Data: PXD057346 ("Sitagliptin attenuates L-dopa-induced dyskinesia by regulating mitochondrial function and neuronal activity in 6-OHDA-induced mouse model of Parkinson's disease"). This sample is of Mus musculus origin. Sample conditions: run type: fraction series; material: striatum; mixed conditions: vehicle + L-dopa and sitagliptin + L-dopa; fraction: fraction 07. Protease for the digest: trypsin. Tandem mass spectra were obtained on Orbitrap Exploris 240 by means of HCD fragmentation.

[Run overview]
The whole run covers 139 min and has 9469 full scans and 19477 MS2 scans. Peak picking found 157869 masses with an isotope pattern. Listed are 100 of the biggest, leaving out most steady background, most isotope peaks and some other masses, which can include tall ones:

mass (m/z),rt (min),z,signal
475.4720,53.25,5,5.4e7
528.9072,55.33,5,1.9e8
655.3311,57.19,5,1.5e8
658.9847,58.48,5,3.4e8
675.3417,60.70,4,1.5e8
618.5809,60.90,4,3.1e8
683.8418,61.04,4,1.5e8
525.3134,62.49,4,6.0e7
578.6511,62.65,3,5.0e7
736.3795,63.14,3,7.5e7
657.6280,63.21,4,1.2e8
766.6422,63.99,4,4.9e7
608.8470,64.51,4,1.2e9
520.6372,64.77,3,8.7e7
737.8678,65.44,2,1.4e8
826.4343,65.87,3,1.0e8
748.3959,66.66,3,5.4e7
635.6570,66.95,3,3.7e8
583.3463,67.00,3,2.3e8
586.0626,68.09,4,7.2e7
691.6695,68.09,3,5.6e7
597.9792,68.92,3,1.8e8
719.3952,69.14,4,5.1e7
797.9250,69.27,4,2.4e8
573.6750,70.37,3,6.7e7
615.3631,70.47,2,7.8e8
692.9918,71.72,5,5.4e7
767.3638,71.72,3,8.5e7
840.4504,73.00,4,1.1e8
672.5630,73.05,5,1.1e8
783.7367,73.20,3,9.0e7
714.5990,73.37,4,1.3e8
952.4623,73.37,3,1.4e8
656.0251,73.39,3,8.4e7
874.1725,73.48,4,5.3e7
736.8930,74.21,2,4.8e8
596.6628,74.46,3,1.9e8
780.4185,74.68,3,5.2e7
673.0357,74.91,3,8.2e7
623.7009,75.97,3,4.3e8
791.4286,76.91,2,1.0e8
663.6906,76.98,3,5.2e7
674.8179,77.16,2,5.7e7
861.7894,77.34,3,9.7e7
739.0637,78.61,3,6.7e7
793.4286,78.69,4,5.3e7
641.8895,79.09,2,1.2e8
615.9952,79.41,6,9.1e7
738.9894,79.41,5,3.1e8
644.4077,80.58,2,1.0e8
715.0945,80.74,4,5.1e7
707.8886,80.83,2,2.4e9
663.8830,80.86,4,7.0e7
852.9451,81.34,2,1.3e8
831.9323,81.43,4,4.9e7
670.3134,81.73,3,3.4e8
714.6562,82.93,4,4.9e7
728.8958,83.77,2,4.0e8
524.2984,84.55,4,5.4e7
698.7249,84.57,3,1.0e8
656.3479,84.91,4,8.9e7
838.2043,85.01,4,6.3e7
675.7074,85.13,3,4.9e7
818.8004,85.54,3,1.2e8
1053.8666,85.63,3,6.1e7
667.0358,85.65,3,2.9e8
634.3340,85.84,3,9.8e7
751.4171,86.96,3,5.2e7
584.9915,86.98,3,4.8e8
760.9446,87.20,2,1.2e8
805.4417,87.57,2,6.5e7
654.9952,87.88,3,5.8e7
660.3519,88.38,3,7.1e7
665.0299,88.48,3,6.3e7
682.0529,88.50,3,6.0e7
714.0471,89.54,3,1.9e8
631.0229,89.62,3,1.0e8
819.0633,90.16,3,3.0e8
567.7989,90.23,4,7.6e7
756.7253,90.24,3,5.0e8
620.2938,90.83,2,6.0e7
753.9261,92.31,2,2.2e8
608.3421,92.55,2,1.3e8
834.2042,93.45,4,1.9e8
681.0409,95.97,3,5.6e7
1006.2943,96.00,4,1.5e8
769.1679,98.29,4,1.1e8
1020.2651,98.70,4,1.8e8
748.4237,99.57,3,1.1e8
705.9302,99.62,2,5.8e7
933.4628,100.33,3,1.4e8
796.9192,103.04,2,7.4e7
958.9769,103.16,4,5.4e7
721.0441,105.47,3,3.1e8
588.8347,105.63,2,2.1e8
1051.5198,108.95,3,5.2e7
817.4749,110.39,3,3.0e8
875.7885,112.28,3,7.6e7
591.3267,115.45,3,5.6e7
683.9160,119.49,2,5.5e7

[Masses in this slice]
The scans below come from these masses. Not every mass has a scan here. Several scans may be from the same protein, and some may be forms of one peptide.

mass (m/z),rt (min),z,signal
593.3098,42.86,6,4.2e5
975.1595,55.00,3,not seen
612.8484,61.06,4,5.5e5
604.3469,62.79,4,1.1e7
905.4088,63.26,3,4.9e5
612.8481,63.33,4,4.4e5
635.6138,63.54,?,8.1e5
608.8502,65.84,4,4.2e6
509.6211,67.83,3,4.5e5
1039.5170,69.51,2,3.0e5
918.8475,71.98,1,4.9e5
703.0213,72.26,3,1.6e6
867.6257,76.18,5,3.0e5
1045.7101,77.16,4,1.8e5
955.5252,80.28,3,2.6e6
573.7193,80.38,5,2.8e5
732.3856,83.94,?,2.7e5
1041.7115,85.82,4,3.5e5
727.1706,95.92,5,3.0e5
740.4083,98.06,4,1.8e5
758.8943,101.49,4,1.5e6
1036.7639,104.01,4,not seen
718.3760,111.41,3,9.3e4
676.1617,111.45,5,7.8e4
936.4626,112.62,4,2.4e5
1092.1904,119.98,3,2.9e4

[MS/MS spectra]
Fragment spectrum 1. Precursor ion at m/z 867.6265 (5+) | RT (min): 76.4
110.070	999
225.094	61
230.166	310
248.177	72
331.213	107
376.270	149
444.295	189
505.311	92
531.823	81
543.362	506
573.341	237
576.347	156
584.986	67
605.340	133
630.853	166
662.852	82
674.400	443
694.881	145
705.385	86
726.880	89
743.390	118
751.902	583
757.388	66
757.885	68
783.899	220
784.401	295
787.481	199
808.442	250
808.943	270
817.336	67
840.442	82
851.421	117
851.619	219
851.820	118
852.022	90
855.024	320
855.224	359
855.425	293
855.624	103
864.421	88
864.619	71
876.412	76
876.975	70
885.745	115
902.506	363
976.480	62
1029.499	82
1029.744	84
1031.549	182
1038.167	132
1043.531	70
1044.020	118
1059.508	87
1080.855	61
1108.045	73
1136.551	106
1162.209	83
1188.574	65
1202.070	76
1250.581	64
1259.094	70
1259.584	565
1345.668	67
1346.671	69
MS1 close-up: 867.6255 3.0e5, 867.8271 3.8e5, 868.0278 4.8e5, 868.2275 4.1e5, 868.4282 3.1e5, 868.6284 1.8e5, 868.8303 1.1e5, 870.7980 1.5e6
Proposed sequence: no peptide assigned

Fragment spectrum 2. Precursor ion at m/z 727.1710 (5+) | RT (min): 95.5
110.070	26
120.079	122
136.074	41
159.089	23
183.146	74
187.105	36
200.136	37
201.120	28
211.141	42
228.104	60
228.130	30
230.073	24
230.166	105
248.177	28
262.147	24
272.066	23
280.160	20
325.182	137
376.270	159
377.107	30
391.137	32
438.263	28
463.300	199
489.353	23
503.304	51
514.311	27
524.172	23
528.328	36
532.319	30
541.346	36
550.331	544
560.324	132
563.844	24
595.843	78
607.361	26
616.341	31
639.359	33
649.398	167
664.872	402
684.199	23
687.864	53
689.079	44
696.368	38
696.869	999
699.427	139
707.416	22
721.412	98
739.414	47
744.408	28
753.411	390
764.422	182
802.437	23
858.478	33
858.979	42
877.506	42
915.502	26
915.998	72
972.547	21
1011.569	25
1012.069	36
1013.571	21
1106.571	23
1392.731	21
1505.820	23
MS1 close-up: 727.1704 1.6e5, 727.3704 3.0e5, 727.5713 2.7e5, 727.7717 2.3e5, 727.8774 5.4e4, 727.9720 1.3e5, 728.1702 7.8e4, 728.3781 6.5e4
Proposed sequence: [TMT6plex]-K[TMT6plex]LM[Oxidation]SANASDLPLNIEC[Carbamidomethyl]FM[Oxidation]NDLDVSSK[TMT6plex] [very high]
Source protein: Heat shock 70 kDa protein 4L (Hspa4l, P48722)
Ion assignments:
mz,ion
376.270,y1
463.300,y2
550.331,y3
649.398,y4
764.422,y5
877.506,y6
1106.571,y8
503.304,b5 2+
560.324,b6 2+
595.843,b7 2+
639.359,b8 2+
1392.731,b9
696.869,b9 2+
1505.820,b10
753.411,b10 2+
858.478,b12 2+
915.502,b13 2+
532.319,y3-H2O
687.864,b9-H2O 2+
744.408,b10-H2O 2+
183.146,int(LP-CO)
187.105,int(VS)
200.136,int(LN-CO)
211.141,int(LP)
228.130,int(LN)
230.073,int(ND)
325.182,int(PLN)
377.107,int(M[Oxidation]ND)
438.263,int(LPLN)
524.172,int(FM[Oxidation]ND)
120.079,imm(F)
230.166,whole tag
858.979,b12 2+ M+1

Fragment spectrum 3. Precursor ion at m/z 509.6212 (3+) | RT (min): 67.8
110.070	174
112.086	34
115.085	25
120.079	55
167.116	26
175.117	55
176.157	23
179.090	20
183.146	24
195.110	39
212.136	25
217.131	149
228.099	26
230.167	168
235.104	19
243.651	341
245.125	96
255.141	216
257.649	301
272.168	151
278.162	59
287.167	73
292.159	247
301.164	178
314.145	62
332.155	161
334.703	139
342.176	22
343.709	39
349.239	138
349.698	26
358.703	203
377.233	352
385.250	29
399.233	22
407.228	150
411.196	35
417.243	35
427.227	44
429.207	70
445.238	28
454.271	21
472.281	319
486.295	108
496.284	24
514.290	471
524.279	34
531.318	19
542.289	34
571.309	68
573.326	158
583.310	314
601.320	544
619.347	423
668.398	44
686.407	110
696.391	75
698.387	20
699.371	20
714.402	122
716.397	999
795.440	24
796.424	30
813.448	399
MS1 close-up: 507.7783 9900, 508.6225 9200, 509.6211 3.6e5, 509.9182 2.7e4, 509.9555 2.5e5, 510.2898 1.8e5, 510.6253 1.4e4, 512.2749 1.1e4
Proposed sequence: [TMT6plex]-FHSLPPFSIPR [very high]
Source protein: Membrane-associated phosphatidylinositol transfer protein 2 (Pitpnm2, Q6ZPQ6)
Ion assignments:
mz,ion
175.117,y1
272.168,y2
385.250,y3
472.281,y4
619.347,y5
716.397,y6
358.703,y6 2+
813.448,y7
407.228,y7 2+
377.233,b1
514.290,b2
257.649,b2 2+
601.320,b3
301.164,b3 2+
714.402,b4
255.141,y2-NH3
454.271,y4-H2O
698.387,y6-H2O
699.371,y6-NH3
349.698,y6-H2O 2+
795.440,y7-H2O
796.424,y7-NH3
496.284,b2-H2O
583.310,b3-H2O
292.159,b3-H2O 2+
696.391,b4-H2O
349.239,a1
486.295,a2
573.326,a3
686.407,a4
167.116,int(PP-CO)
195.110,int(PP)
217.131,int(PF-CO)
235.104,int(FS)
245.125,int(PF)
314.145,int(PFS-H2O)
332.155,int(PFS)
342.176,int(PPF)
429.207,int(PPFS)
445.238,int(PFSI)
542.289,int(PPFSI)
110.070,imm(H)
112.086,imm(R-NH3)
120.079,imm(F)
230.167,whole tag

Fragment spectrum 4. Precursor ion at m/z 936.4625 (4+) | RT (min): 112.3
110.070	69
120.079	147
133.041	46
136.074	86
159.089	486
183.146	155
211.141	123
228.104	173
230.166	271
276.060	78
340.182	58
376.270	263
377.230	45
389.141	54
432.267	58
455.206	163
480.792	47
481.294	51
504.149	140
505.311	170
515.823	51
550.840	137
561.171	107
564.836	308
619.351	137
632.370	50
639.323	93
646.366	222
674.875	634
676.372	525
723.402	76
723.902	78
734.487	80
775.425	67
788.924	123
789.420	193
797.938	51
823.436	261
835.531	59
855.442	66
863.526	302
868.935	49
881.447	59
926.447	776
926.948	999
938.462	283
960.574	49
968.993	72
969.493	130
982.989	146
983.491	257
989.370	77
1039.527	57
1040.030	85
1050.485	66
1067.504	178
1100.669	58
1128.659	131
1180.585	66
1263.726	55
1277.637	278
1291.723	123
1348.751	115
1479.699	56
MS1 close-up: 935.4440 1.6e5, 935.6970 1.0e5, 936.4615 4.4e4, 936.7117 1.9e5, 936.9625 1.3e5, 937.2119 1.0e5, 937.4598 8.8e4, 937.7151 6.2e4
Proposed sequence: [TMT6plex]-FK[TMT6plex]EPPAYGPMC[Carbamidomethyl]DILWSDPLEDFGNEK[TMT6plex] [very high]
Source protein: Protein phosphatase 3 catalytic subunit alpha (Ppp3ca, P63328)
Ion assignments:
mz,ion
376.270,y1
505.311,y2
619.351,y3
676.372,y4
823.436,y5
938.462,y6
1067.504,y7
1180.585,y8
1277.637,y9
639.323,y9 2+
1479.699,y11
377.230,b1
734.487,b2
863.526,b3
432.267,b3 2+
960.574,b4
480.792,b4 2+
1128.659,b6
564.836,b6 2+
1291.723,b7
646.366,b7 2+
1348.751,b8
674.875,b8 2+
723.402,b9 2+
788.924,b10 2+
868.935,b11 2+
926.447,b12 2+
982.989,b13 2+
1039.527,b14 2+
1050.485,y7-NH3
835.531,a3
1100.669,a6
1263.726,a7
183.146,int(PL-CO)
211.141,int(PL)
276.060,int(C[Carbamidomethyl]D)
340.182,int(PLE)
389.141,int(C[Carbamidomethyl]DI)
455.206,int(DPLE)
504.149,int(PMC[Carbamidomethyl]D)
120.079,imm(F)
133.041,imm(C(cam))
136.074,imm(Y)
159.089,imm(W)
230.166,whole tag
481.294,b4 2+ M+1
723.902,b9 2+ M+1
789.420,b10 2+ M+1
926.948,b12 2+ M+1
983.491,b13 2+ M+1
1040.030,b14 2+ M+1

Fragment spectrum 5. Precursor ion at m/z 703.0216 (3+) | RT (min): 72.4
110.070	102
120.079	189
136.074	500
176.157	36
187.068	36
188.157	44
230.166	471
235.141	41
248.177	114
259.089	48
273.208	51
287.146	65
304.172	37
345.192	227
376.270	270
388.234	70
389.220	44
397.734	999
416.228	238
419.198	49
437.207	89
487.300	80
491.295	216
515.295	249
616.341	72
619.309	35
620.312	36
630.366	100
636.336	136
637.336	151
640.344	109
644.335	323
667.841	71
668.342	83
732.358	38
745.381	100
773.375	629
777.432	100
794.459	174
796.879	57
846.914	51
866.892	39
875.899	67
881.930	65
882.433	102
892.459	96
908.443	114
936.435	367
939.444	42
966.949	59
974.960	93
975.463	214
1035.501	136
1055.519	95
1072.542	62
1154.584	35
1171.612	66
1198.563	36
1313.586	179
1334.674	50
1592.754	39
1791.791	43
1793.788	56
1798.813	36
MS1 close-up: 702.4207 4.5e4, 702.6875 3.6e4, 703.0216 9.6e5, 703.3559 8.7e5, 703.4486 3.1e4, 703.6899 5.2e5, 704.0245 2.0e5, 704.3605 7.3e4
Proposed sequence: [TMT6plex]-N[Deamidated]AVEEYVYDFRDK[TMT6plex] [very high]
Source protein: Heat shock 70 kDa protein 4L (Hspa4l, P48722)
Ion assignments:
mz,ion
376.270,y1
491.295,y2
794.459,y4
397.734,y4 2+
1072.542,y6
1171.612,y7
1334.674,y8
667.841,y8 2+
732.358,y9 2+
1592.754,y10
796.879,y10 2+
881.930,y12 2+
345.192,b1
416.228,b2
515.295,b3
644.335,b4
773.375,b5
936.435,b6
1035.501,b7
1198.563,b8
1313.586,b9
630.366,y3-NH3
777.432,y4-NH3
389.220,y4-NH3 2+
892.459,y5-NH3
1055.519,y6-NH3
1154.584,y7-NH3
388.234,a2
487.300,a3
616.341,a4
745.381,a5
908.443,a6
259.089,int(EE)
304.172,int(FR)
419.198,int(DFR)
120.079,imm(F)
136.074,imm(Y)
230.166,whole tag
668.342,y8 2+ M+1
882.433,y12 2+ M+1

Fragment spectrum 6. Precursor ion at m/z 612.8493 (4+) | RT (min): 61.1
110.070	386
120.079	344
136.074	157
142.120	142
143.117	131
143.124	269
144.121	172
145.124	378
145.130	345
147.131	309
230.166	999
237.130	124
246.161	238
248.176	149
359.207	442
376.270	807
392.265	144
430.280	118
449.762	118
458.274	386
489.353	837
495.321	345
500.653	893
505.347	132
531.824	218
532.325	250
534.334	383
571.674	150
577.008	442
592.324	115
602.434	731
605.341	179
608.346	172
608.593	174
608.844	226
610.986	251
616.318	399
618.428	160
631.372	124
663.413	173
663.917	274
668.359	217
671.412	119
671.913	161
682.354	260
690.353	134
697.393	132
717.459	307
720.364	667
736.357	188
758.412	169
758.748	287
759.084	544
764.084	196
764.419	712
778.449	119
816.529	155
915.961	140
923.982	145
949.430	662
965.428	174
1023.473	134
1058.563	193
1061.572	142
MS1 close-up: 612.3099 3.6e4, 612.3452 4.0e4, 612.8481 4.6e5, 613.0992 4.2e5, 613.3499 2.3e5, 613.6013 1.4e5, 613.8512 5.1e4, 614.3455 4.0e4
Proposed sequence: [TMT6plex]-EVFDNDGK[TMT6plex]P[Oxidation]RVDILK[TMT6plex] [moderate]
Source protein: Protein phosphatase 3 catalytic subunit alpha (Ppp3ca, P63328), if the peptide is right
Ion assignments:
mz,ion
376.270,y1
489.353,y2
602.434,y3
717.459,y4
816.529,y5
500.653,y9 3+
577.008,y11 3+
697.393,y14 3+
359.207,b1
458.274,b2
605.341,b3
720.364,b4
949.430,b6
682.354,b8 2+
923.982,b12 2+
616.318,b12 3+
534.334,y7-H2O 2+
430.280,a2
608.346,prec-H2O 4+
608.593,prec-NH3 4+
120.079,imm(F)
230.166,whole tag
608.844,prec-NH3 4+ M+1

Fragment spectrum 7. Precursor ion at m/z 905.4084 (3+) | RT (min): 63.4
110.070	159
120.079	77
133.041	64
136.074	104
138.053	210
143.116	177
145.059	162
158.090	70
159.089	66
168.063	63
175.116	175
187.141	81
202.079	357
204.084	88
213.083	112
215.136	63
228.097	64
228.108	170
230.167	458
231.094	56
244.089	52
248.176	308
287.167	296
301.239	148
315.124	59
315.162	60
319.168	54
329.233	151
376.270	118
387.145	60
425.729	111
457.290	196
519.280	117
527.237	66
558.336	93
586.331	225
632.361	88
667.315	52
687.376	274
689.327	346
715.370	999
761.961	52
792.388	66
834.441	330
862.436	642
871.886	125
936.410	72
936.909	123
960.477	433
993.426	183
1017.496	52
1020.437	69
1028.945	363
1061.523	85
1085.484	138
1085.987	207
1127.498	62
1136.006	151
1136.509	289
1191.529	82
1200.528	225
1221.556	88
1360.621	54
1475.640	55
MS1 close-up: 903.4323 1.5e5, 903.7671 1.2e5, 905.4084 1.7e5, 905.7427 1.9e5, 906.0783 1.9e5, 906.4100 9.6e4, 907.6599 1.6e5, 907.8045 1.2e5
Proposed sequence: SGGIETIANEYSDRC[Carbamidomethyl]TPAC[Carbamidomethyl]ISLGSR [very high]
Source protein: Heat shock 70 kDa protein 4L (Hspa4l, P48722)
Ion assignments:
mz,ion
175.116,y1
319.168,y3
519.280,y5
632.361,y6
792.388,y7
960.477,y9
1061.523,y10
1221.556,y11
689.327,y12 2+
871.886,y15 2+
936.410,y16 2+
993.426,y17 2+
1028.945,y18 2+
1085.484,y19 2+
1136.006,y20 2+
1200.528,y21 2+
145.059,b2
202.079,b3
315.162,b4
158.090,y1-NH3
1360.621,y12-NH3
1020.437,y18-NH3 2+
1127.498,y20-NH3 2+
1191.529,y21-H2O 2+
527.237,b6-H2O
1475.640,b14-H2O
287.167,a4
315.124,int(ANE)
133.041,imm(C(cam))
136.074,imm(Y)
936.909,y16 2+ M+1
1085.987,y19 2+ M+1
1136.509,y20 2+ M+1

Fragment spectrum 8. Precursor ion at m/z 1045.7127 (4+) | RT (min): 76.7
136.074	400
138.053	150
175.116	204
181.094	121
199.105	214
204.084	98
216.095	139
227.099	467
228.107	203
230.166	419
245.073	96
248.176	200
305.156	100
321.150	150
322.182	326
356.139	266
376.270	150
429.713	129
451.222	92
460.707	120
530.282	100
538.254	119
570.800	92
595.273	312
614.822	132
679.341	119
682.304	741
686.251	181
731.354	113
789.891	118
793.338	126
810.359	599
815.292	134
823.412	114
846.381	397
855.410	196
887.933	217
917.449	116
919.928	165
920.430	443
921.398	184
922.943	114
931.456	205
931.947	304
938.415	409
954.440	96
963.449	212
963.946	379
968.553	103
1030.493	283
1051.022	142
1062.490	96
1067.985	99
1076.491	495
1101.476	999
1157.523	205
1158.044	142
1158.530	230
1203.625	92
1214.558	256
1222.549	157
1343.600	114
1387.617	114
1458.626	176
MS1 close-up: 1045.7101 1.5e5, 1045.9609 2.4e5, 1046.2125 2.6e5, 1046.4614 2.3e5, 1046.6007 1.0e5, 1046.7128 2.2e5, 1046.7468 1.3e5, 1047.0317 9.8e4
Proposed sequence: [TMT6plex]-WNSNDLM[Oxidation]DK[TMT6plex]MESPEPEESQDEIYQQSGSEFR [high] / [TMT6plex]-WNSNDLMDK[TMT6plex]M[Oxidation]ESPEPEESQDEIYQQSGSEFR [very low]
The fragments leave the site open.
Source protein: Membrane-associated phosphatidylinositol transfer protein 2 (Pitpnm2, Q6ZPQ6)
Ion assignments, assuming the first:
mz,ion
175.116,y1
322.182,y2
451.222,y3
538.254,y4
595.273,y5
682.304,y6
810.359,y7
938.415,y8
1101.476,y9
1214.558,y10
1343.600,y11
1458.626,y12
530.282,b2
731.354,b4
846.381,b5
789.891,b9 2+
855.410,b10 2+
919.928,b11 2+
963.449,b12 2+
1076.491,b14 2+
305.156,y2-NH3
793.338,y7-NH3
921.398,y8-NH3
460.707,y8-H2O 2+
1157.523,b8-CH4SO
954.440,b12-H2O 2+
1067.985,b14-NH3 2+
199.105,int(PE-CO)
216.095,int(SQ)
227.099,int(PE)
245.073,int(DE)
356.139,int(EPE)
686.251,int(PEESQD)
136.074,imm(Y)
230.166,whole tag
963.946,b12 2+ M+1
1158.530,b8-CH4SO M+1

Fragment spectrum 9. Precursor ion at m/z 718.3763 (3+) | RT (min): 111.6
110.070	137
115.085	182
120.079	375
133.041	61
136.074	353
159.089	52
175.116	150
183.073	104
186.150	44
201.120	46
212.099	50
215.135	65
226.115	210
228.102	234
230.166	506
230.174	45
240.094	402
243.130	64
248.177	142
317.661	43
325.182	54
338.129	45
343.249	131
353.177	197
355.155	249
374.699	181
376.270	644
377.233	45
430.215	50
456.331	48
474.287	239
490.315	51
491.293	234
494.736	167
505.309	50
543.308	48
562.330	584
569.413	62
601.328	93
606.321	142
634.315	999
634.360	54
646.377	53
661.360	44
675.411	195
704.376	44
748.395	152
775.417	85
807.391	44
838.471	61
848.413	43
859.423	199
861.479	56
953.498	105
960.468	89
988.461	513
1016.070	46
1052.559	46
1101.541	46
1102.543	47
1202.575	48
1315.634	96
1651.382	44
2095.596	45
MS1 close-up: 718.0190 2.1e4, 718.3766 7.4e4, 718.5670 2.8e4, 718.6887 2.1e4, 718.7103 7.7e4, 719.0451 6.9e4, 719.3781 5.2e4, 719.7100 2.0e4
Proposed sequence: [TMT6plex]-LMC[Carbamidomethyl]PQEIVDYIADK[TMT6plex] [very high]
Source protein: Acyl carrier protein, mitochondrial (Ndufab1, Q9CR21)
Ion assignments:
mz,ion
376.270,y1
491.293,y2
562.330,y3
675.411,y4
838.471,y5
953.498,y6
1052.559,y7
343.249,b1
474.287,b2
634.315,b3
859.423,b5
988.461,b6
1101.541,b7
1315.634,b9
606.321,a3
960.468,a6
215.135,int(EI-CO)
226.115,int(PQ)
243.130,int(EI)
355.155,int(PQE)
133.041,imm(C(cam))
136.074,imm(Y)
230.166,whole tag
1102.543,b7 M+1

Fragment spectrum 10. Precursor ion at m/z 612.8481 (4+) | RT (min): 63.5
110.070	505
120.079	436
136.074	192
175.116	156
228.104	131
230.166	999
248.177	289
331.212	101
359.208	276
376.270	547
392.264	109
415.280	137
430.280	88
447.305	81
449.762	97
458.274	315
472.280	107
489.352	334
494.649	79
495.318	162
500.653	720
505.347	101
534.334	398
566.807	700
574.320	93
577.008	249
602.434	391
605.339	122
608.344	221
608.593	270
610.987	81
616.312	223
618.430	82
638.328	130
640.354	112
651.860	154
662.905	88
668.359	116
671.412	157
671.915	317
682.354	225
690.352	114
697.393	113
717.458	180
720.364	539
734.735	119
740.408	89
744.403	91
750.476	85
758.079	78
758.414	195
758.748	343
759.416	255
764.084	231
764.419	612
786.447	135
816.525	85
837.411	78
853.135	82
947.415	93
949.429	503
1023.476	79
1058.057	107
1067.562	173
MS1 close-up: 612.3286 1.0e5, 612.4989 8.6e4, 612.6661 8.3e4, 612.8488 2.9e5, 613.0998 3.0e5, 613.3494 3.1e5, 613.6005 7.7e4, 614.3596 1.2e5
Proposed sequence: [TMT6plex]-EVFDNDGK[TMT6plex]P[Oxidation]RVDILK[TMT6plex] [moderate]
Source protein: Protein phosphatase 3 catalytic subunit alpha (Ppp3ca, P63328), if the peptide is right
Ion assignments:
mz,ion
376.270,y1
489.352,y2
602.434,y3
717.458,y4
816.525,y5
750.476,y9 2+
500.653,y9 3+
577.008,y11 3+
697.393,y14 3+
359.208,b1
458.274,b2
605.339,b3
720.364,b4
949.429,b6
682.354,b8 2+
534.334,y7-H2O 2+
331.212,a1
430.280,a2
608.344,prec-H2O 4+
608.593,prec-NH3 4+
415.280,int(GK[TMT6plex])
120.079,imm(F)
230.166,whole tag

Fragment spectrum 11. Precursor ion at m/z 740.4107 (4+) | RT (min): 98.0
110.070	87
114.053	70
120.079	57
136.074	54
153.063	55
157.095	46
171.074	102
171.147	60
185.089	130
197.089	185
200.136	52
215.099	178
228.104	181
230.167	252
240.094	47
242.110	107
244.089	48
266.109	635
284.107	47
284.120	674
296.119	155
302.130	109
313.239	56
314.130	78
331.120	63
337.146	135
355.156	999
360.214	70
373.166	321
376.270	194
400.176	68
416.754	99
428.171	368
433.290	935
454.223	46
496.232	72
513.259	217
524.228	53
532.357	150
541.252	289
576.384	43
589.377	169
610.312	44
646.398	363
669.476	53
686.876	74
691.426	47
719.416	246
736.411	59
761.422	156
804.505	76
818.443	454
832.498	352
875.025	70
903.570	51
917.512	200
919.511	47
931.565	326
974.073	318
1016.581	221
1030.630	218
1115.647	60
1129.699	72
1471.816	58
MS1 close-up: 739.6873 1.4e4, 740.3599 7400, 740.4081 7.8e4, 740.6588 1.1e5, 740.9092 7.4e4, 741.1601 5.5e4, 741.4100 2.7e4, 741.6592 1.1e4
Proposed sequence: [Acetyl]-ATSAVPSENLPTYK[TMT6plex]LVVVGDGGVGK[TMT6plex] [very high]
Source protein: Ras-related protein M-Ras (Mras, O08989)
Ion assignments:
mz,ion
376.270,y1
433.290,y2
532.357,y3
589.377,y4
646.398,y5
761.422,y6
818.443,y7
917.512,y8
1016.581,y9
1115.647,y10
875.025,y13 2+
974.073,y15 2+
114.053,b1
215.099,b2
302.130,b3
373.166,b4
197.089,b2-H2O
284.120,b3-H2O
355.156,b4-H2O
454.223,b5-H2O
157.095,int(VG)
185.089,int(PS)
244.089,int(EN)
296.119,int(PSE-H2O)
314.130,int(PSE)
331.120,int(SEN)
428.171,int(PSEN)
541.252,int(PSENL)
669.476,int(K[TMT6plex]LVV)
719.416,int(PTYK[TMT6plex])
832.498,int(PTYK[TMT6plex]L)
931.565,int(PTYK[TMT6plex]LV)
136.074,imm(Y)
230.167,whole tag

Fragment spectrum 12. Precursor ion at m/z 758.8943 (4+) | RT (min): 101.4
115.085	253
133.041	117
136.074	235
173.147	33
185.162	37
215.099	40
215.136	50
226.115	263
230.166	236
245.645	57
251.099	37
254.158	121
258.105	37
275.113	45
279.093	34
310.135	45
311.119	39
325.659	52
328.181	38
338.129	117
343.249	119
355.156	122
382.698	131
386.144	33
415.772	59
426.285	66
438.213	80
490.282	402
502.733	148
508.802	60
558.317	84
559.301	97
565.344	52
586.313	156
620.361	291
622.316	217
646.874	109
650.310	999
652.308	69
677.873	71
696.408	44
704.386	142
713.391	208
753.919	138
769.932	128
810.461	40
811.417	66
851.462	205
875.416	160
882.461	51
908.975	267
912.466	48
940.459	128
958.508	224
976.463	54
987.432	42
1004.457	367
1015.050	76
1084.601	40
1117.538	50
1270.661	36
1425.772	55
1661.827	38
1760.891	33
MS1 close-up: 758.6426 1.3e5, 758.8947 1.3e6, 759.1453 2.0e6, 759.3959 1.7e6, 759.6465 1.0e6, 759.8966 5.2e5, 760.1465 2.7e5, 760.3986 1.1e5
Proposed sequence: [TMT6plex]-LM[Oxidation]C[Carbamidomethyl]PQEIVDYIADK[TMT6plex]K[TMT6plex]DVYE [very high]
Source protein: Acyl carrier protein, mitochondrial (Ndufab1, Q9CR21)
Ion assignments:
mz,ion
311.119,y2
882.461,y5
620.361,y6 2+
677.873,y7 2+
1425.772,y8
713.391,y8 2+
769.932,y9 2+
851.462,y10 2+
908.975,y11 2+
958.508,y12 2+
1015.050,y13 2+
343.249,b1
490.282,b2
650.310,b3
875.416,b5
1004.457,b6
1117.538,b7
704.386,y8-H2O 2+
426.285,b2-CH4SO
586.313,b3-CH4SO
811.417,b5-CH4SO
940.459,b6-CH4SO
987.432,b6-NH3
622.316,a3
976.463,a6
215.099,int(VD)
226.115,int(PQ)
251.099,int(DY-CO)
258.105,int(QE)
279.093,int(DY)
328.181,int(IVD)
355.156,int(PQE)
386.144,int(C[Carbamidomethyl]PQ)
133.041,imm(C(cam))
136.074,imm(Y)
230.166,whole tag

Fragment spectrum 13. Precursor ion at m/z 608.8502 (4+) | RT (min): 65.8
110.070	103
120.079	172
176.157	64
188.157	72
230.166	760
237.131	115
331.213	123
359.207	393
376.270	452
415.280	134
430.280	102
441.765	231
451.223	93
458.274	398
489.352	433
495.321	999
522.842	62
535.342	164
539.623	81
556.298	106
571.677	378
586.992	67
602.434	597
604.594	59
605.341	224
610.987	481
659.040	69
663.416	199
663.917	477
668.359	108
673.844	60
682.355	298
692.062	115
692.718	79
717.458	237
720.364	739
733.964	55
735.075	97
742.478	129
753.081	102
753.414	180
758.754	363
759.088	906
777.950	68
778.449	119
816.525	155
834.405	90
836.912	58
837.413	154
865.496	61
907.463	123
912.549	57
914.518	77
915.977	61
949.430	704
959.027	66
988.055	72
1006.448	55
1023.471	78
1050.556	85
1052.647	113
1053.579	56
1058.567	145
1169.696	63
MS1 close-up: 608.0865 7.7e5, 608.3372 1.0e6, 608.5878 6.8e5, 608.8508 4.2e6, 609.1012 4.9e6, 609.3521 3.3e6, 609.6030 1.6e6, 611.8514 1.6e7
Proposed sequence: [TMT6plex]-EVFDNDGK[TMT6plex]PRVDILK[TMT6plex] [very high]
Source protein: Protein phosphatase 3 catalytic subunit alpha (Ppp3ca, P63328)
Ion assignments:
mz,ion
376.270,y1
489.352,y2
602.434,y3
717.458,y4
816.525,y5
535.342,y7 2+
742.478,y9 2+
495.321,y9 3+
571.677,y11 3+
914.518,y12 2+
988.055,y13 2+
659.040,y13 3+
692.062,y14 3+
359.207,b1
458.274,b2
605.341,b3
720.364,b4
834.405,b5
949.430,b6
1006.448,b7
682.355,b8 2+
539.623,b10 3+
915.977,b12 2+
610.987,b12 3+
1052.647,y7-NH3
733.964,y9-NH3 2+
673.844,b8-NH3 2+
907.463,b12-NH3 2+
331.213,a1
430.280,a2
604.594,prec-NH3 4+
415.280,int(GK[TMT6plex])
120.079,imm(F)
230.166,whole tag

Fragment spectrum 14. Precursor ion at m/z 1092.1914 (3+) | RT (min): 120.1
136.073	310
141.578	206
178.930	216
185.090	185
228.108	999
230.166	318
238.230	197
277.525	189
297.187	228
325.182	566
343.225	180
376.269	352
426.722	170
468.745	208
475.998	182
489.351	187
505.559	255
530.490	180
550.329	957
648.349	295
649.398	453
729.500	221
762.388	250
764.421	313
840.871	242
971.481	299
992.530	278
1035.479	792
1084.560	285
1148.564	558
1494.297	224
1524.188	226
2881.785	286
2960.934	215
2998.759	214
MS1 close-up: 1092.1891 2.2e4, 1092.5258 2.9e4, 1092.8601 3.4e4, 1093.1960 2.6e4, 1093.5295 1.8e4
Relative to scan 2, the neutral mass is about 357.27 Da lighter. Recurring here: scan 2's y1, y3, y4 and y5. Shifted by that mass: that scan's b9 to 1035.479 (b8 here), b10 to 1148.564 (b9 here).
Proposed sequence: [TMT6plex]-LM[Oxidation]SANASDLPLNIEC[Carbamidomethyl]FM[Oxidation]NDLDVSSK[TMT6plex] [high]
Source protein: Heat shock 70 kDa protein 4L (Hspa4l, P48722)
Ion assignments:
mz,ion
376.269,y1
550.329,y3
649.398,y4
764.421,y5
992.530,y7
648.349,b4
762.388,b5
1035.479,b8
1148.564,b9
971.481,b8-CH4SO
1084.560,b9-CH4SO
325.182,int(PLN)
230.166,whole tag

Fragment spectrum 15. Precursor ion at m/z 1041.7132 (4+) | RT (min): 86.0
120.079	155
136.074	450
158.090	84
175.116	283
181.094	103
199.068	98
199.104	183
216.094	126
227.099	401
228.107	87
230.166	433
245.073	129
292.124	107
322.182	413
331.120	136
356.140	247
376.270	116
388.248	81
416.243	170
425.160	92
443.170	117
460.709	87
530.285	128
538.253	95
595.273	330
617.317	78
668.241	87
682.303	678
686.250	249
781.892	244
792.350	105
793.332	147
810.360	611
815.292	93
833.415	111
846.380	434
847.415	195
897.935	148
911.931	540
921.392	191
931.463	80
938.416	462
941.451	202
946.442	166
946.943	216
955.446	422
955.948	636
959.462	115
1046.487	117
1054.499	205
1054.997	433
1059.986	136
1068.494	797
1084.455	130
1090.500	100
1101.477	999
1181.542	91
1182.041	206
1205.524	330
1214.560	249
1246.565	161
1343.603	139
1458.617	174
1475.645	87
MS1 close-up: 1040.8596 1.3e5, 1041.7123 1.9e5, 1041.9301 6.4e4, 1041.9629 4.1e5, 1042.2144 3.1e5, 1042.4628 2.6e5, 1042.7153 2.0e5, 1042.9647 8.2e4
Compared with scan 8, this peptide measures about 16.00 Da lighter. The peaks in common include scan 8's y5, y6, y7, y8, y9, y10, y11 and y12. Shifted by that mass, divided by the ion's charge: that scan's b9 2+ to 781.892, b10 2+ to 847.415, b11 2+ to 911.931, b12 2+ to 955.446, b14 2+ to 1068.494.
Proposed sequence: [TMT6plex]-WNSNDLMDK[TMT6plex]MESPEPEESQDEIYQQSGSEFR [very high]
Source protein: Membrane-associated phosphatidylinositol transfer protein 2 (Pitpnm2, Q6ZPQ6)
Ion assignments:
mz,ion
175.116,y1
322.182,y2
538.253,y4
595.273,y5
682.303,y6
810.360,y7
938.416,y8
1101.477,y9
1214.560,y10
1343.603,y11
1458.617,y12
416.243,b1
530.285,b2
617.317,b3
846.380,b5
959.462,b6
1090.500,b7
1205.524,b8
781.892,b9 2+
847.415,b10 2+
911.931,b11 2+
955.446,b12 2+
1068.494,b14 2+
1181.542,b16 2+
1475.645,b21 2+
158.090,y1-NH3
792.350,y7-H2O
793.332,y7-NH3
921.392,y8-NH3
460.709,y8-H2O 2+
1084.455,y9-NH3
941.451,b6-H2O
946.442,b12-H2O 2+
946.943,b12-NH3 2+
1059.986,b14-NH3 2+
388.248,a1
931.463,a6
199.104,int(PE-CO)
216.094,int(SQ)
227.099,int(PE)
245.073,int(DE)
292.124,int(YQ)
331.120,int(SQD)
356.140,int(EPE)
443.170,int(ESPE)
686.250,int(PEESQD)
120.079,imm(F)
136.074,imm(Y)
230.166,whole tag
955.948,b12 2+ M+1
1182.041,b16 2+ M+1

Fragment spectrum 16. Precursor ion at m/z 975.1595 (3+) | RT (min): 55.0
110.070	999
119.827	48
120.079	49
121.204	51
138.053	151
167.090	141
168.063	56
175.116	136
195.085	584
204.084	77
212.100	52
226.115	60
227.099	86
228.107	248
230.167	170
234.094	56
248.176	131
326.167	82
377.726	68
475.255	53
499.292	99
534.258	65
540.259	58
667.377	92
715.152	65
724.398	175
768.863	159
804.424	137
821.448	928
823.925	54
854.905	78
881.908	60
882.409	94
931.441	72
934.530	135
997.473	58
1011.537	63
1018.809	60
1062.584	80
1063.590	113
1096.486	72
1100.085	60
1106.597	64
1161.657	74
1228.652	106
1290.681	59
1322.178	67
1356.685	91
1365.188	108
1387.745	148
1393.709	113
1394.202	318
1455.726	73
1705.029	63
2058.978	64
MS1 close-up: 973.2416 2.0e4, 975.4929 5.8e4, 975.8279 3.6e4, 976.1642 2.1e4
Proposed sequence: HGSGESSAPLRVETQPEVQLPGPAPNIR [high]
Source protein: Neogenin (Neo1, P97798)
Ion assignments:
mz,ion
175.116,y1
499.292,y4
667.377,y6
724.398,y7
821.448,y8
934.530,y9
1062.584,y10
1161.657,y11
1290.681,y12
1387.745,y13
1228.652,y23 2+
1365.188,y26 2+
1393.709,y27 2+
195.085,b2
540.259,b11 2+
768.863,b15 2+
881.908,b17 2+
931.441,b18 2+
804.424,y8-NH3
1356.685,y26-NH3 2+
167.090,a2
212.100,int(PN)
226.115,int(QP)
227.099,int(PE)
326.167,int(PEV)
534.258,int(PGPAPN)
110.070,imm(H)
882.409,b17 2+ M+1
1394.202,y27 2+ M+1

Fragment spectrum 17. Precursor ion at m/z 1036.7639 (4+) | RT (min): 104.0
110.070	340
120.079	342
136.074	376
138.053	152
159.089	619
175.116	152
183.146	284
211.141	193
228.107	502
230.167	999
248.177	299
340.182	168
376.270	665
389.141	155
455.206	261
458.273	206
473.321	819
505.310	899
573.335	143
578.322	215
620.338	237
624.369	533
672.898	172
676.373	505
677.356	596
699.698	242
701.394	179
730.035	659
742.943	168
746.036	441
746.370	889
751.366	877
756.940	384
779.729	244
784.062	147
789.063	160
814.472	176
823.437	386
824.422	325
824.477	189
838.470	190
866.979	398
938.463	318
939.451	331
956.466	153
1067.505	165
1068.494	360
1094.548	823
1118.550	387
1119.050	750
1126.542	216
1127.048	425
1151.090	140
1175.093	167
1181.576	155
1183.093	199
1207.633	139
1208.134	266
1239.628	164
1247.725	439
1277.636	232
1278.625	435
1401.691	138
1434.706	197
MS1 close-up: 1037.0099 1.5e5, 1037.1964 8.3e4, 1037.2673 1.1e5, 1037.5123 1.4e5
Proposed sequence: [TMT6plex]-LDRFK[TMT6plex]EPPAYGPM[Oxidation]C[Carbamidomethyl]DILWSDPLEDFGN[Deamidated]EK[TMT6plex] [low] / [TMT6plex]-LDRFK[TMT6plex]EPPAYGPM[Oxidation]C[Carbamidomethyl]DILWSDPLEDFGNEK[TMT6plex] isolated at M+1 [very low] / [TMT6plex]-LDRFK[TMT6plex]EPPAYGPMC[Carbamidomethyl]DILW[Oxidation]SDPLEDFGN[Deamidated]EK[TMT6plex] [very low]
Source protein: Protein phosphatase 3 catalytic subunit alpha (Ppp3ca, P63328)
Ion assignments, assuming the first:
mz,ion
376.270,y1
505.310,y2
620.338,y3
677.356,y4
824.422,y5
939.451,y6
1068.494,y7
1181.576,y8
1278.625,y9
458.273,b2
1247.725,b6
624.369,b6 2+
672.898,b7 2+
756.940,b9 2+
838.470,b10 2+
866.979,b11 2+
578.322,b11 3+
1126.542,b15 2+
751.366,b15 3+
1183.093,b16 2+
789.063,b16 3+
1239.628,b17 2+
938.463,y14-NH3 2+
183.146,int(PL-CO)
211.141,int(PL)
340.182,int(PLE)
389.141,int(C[Carbamidomethyl]DI)
455.206,int(DPLE)
120.079,imm(F)
136.074,imm(Y)
159.089,imm(W)
230.167,whole tag
1127.048,b15 2+ M+1

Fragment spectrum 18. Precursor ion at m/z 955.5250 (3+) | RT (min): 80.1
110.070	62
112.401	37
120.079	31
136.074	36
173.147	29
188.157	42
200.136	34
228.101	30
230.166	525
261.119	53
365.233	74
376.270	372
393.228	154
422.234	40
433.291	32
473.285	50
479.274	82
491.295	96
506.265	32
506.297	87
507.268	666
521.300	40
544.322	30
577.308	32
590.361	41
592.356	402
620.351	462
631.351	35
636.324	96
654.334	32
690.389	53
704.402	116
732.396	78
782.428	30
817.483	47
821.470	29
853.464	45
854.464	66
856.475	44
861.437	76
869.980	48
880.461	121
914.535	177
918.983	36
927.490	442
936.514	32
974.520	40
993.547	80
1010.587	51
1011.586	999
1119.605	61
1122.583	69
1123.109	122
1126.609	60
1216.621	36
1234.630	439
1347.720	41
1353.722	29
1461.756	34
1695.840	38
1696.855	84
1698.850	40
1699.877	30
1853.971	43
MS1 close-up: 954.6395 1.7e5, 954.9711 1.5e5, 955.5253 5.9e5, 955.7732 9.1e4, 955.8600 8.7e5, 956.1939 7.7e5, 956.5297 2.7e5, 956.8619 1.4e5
Proposed sequence: [TMT6plex]-YNIPYIETSAK[TMT6plex]DPPLNVDK[TMT6plex] [very high]
Source protein: Ras-related protein M-Ras (Mras, O08989)
Ion assignments:
mz,ion
376.270,y1
491.295,y2
590.361,y3
704.402,y4
817.483,y5
914.535,y6
1011.586,y7
506.297,y7 2+
1126.609,y8
821.470,y11 2+
936.514,y13 2+
1123.109,y16 2+
393.228,b1
507.268,b2
620.351,b3
880.461,b5
993.547,b6
1122.583,b7
869.980,b11 2+
1853.971,b12
927.490,b12 2+
473.285,y2-H2O
918.983,b12-NH3 2+
365.233,a1
479.274,a2
592.356,a3
261.119,int(PY)
422.234,int(PPLN)
521.300,int(PPLNV)
544.322,int(AK[TMT6plex]D)
631.351,int(SAK[TMT6plex]D)
636.324,int(PPLNVD)
136.074,imm(Y)
230.166,whole tag

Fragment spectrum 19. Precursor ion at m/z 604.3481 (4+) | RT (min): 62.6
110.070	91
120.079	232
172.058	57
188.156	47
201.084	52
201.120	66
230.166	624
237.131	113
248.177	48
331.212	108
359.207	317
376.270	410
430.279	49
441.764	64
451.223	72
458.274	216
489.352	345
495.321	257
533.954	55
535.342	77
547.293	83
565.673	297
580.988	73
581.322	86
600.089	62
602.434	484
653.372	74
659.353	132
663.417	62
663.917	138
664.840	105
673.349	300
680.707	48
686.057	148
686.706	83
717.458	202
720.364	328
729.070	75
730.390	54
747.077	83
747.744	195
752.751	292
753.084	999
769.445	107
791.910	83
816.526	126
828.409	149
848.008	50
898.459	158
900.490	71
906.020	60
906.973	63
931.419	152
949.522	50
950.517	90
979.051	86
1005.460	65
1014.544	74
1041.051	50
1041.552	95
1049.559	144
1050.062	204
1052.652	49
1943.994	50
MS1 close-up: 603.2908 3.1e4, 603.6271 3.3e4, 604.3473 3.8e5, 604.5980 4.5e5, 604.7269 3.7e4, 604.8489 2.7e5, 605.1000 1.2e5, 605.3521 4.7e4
Compared with scan 13, this peptide measures about 18.01 Da lighter. Shared peaks include that scan's b4, y1, y2, y3, y4, y5, y7 2+ and y9 3+. Moved by the same mass, divided by the ion's charge: that scan's b6 to 931.419, b8 2+ to 673.349, b12 2+ to 906.973, y11 3+ to 565.673, y13 2+ to 979.051.
Proposed sequence: [TMT6plex]-EVFDND[Dehydrated]GK[TMT6plex]PRVDILK[TMT6plex] [high]
Source protein: Protein phosphatase 3 catalytic subunit alpha (Ppp3ca, P63328)
Ion assignments:
mz,ion
376.270,y1
489.352,y2
602.434,y3
717.458,y4
816.526,y5
535.342,y7 2+
495.321,y9 3+
848.008,y11 2+
565.673,y11 3+
979.051,y13 2+
686.057,y14 3+
359.207,b1
458.274,b2
720.364,b4
931.419,b6
673.349,b8 2+
906.973,b12 2+
1052.652,y7-NH3
664.840,b8-NH3 2+
898.459,b12-NH3 2+
331.212,a1
430.279,a2
600.089,prec-NH3 4+
120.079,imm(F)
230.166,whole tag

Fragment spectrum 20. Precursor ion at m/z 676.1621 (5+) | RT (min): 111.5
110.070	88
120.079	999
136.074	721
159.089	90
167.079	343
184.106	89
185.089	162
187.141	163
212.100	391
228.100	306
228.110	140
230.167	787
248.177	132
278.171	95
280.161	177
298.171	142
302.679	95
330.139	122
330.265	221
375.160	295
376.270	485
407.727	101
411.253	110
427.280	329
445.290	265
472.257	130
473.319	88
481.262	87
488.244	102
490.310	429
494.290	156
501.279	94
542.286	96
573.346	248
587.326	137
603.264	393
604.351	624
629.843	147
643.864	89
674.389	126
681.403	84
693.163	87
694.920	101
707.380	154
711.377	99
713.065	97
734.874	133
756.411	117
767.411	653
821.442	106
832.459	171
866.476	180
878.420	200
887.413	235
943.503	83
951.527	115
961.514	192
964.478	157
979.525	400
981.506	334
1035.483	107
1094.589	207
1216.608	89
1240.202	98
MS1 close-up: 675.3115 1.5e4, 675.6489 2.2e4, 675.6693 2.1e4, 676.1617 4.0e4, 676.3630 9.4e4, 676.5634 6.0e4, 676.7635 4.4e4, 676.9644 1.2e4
Proposed sequence: K[TMT6plex]SQTTGFPSLITIFSAPNYLDVYNNK[TMT6plex] [high]
Source protein: Protein phosphatase 3 catalytic subunit alpha (Ppp3ca, P63328) (or a close relative)
Ion assignments:
mz,ion
376.270,y1
490.310,y2
604.351,y3
302.679,y3 2+
767.411,y4
866.476,y5
981.506,y6
1094.589,y7
734.874,y10 2+
445.290,b2
573.346,b3
674.389,b4
832.459,b6
979.525,b7
587.326,y3-NH3
964.478,y6-NH3
427.280,b2-H2O
278.171,b3-H2O 2+
407.727,b6-H2O 2+
961.514,b7-H2O
481.262,b7-H2O 2+
629.843,b10-H2O 2+
330.265,a1
951.527,a7
167.079,int(PS-H2O)
184.106,int(PN-CO)
185.089,int(PS)
212.100,int(PN)
280.161,int(PSL-H2O)
298.171,int(PSL)
375.160,int(PNY)
411.253,int(PSLI)
488.244,int(PNYL)
603.264,int(PNYLD)
120.079,imm(F)
136.074,imm(Y)
230.167,whole tag

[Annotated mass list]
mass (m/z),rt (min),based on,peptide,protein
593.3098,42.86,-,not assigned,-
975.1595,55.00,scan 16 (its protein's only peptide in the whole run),HGSGESSAPLRVETQPEVQLPGPAPNIR,Neo1 (rests on one peptide)
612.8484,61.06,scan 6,[TMT6plex]-EVFDNDGK[TMT6plex]P[Oxidation]RVDILK[TMT6plex] (uncertain),"Ppp3ca, if the peptide is right"
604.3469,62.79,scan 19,[TMT6plex]-EVFDND[Dehydrated]GK[TMT6plex]PRVDILK[TMT6plex],Ppp3ca
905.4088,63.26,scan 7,SGGIETIANEYSDRC[Carbamidomethyl]TPAC[Carbamidomethyl]ISLGSR,Hspa4l
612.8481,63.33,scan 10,[TMT6plex]-EVFDNDGK[TMT6plex]P[Oxidation]RVDILK[TMT6plex] (uncertain),"Ppp3ca, if the peptide is right"
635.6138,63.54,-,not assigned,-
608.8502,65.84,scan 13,[TMT6plex]-EVFDNDGK[TMT6plex]PRVDILK[TMT6plex],Ppp3ca
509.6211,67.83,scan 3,[TMT6plex]-FHSLPPFSIPR,Pitpnm2
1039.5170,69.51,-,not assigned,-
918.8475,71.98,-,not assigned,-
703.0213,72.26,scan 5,[TMT6plex]-N[Deamidated]AVEEYVYDFRDK[TMT6plex],Hspa4l
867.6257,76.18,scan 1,not assigned,-
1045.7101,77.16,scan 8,[TMT6plex]-WNSNDLM[Oxidation]DK[TMT6plex]MESPEPEESQDEIYQQSGSEFR (site uncertain),Pitpnm2
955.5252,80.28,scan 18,[TMT6plex]-YNIPYIETSAK[TMT6plex]DPPLNVDK[TMT6plex],Mras
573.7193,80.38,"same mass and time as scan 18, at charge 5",[TMT6plex]-YNIPYIETSAK[TMT6plex]DPPLNVDK[TMT6plex],Mras
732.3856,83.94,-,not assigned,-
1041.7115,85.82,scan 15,[TMT6plex]-WNSNDLMDK[TMT6plex]MESPEPEESQDEIYQQSGSEFR,Pitpnm2
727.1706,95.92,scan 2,[TMT6plex]-K[TMT6plex]LM[Oxidation]SANASDLPLNIEC[Carbamidomethyl]FM[Oxidation]NDLDVSSK[TMT6plex],Hspa4l
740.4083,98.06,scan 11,[Acetyl]-ATSAVPSENLPTYK[TMT6plex]LVVVGDGGVGK[TMT6plex],Mras
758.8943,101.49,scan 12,[TMT6plex]-LM[Oxidation]C[Carbamidomethyl]PQEIVDYIADK[TMT6plex]K[TMT6plex]DVYE,Ndufab1
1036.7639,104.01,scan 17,[TMT6plex]-LDRFK[TMT6plex]EPPAYGPM[Oxidation]C[Carbamidomethyl]DILWSDPLEDFGN[Deamidated]EK[TMT6plex] (modification uncertain),Ppp3ca
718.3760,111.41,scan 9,[TMT6plex]-LMC[Carbamidomethyl]PQEIVDYIADK[TMT6plex],Ndufab1
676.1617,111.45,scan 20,K[TMT6plex]SQTTGFPSLITIFSAPNYLDVYNNK[TMT6plex],Ppp3ca (or a close relative)
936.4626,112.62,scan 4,[TMT6plex]-FK[TMT6plex]EPPAYGPMC[Carbamidomethyl]DILWSDPLEDFGNEK[TMT6plex],Ppp3ca
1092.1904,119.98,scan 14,[TMT6plex]-LM[Oxidation]SANASDLPLNIEC[Carbamidomethyl]FM[Oxidation]NDLDVSSK[TMT6plex],Hspa4l

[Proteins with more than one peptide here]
- Scans 2, 5, 7 and 14: 4 peptides of Heat shock 70 kDa protein 4L (Hspa4l, P48722). These scans cover residues 20-44, 275-300 and 622-634 of its 838 residues.
- Scans 3, 8 and 15: 2 peptides of Membrane-associated phosphatidylinositol transfer protein 2 (Pitpnm2, Q6ZPQ6). These scans cover residues 363-393 and 763-773 of its 1335 residues.
- Scans 4, 13, 17, 19 and 20: 4 peptides of Protein phosphatase 3 catalytic subunit alpha (Ppp3ca, P63328). These scans cover residues 33-47, 215-243 and 293-318 of its 521 residues. 1 of the peptides could also come from a close relative. Scans 6 and 10 may belong here too.
- Scans 9 and 12: 2 peptides of Acyl carrier protein, mitochondrial (Ndufab1, Q9CR21). These scans cover residues 138-156 of its 156 residues.
- Scans 11 and 18: 2 peptides of Ras-related protein M-Ras (Mras, O08989). These scans cover residues 2-26 and 148-166 of its 208 residues.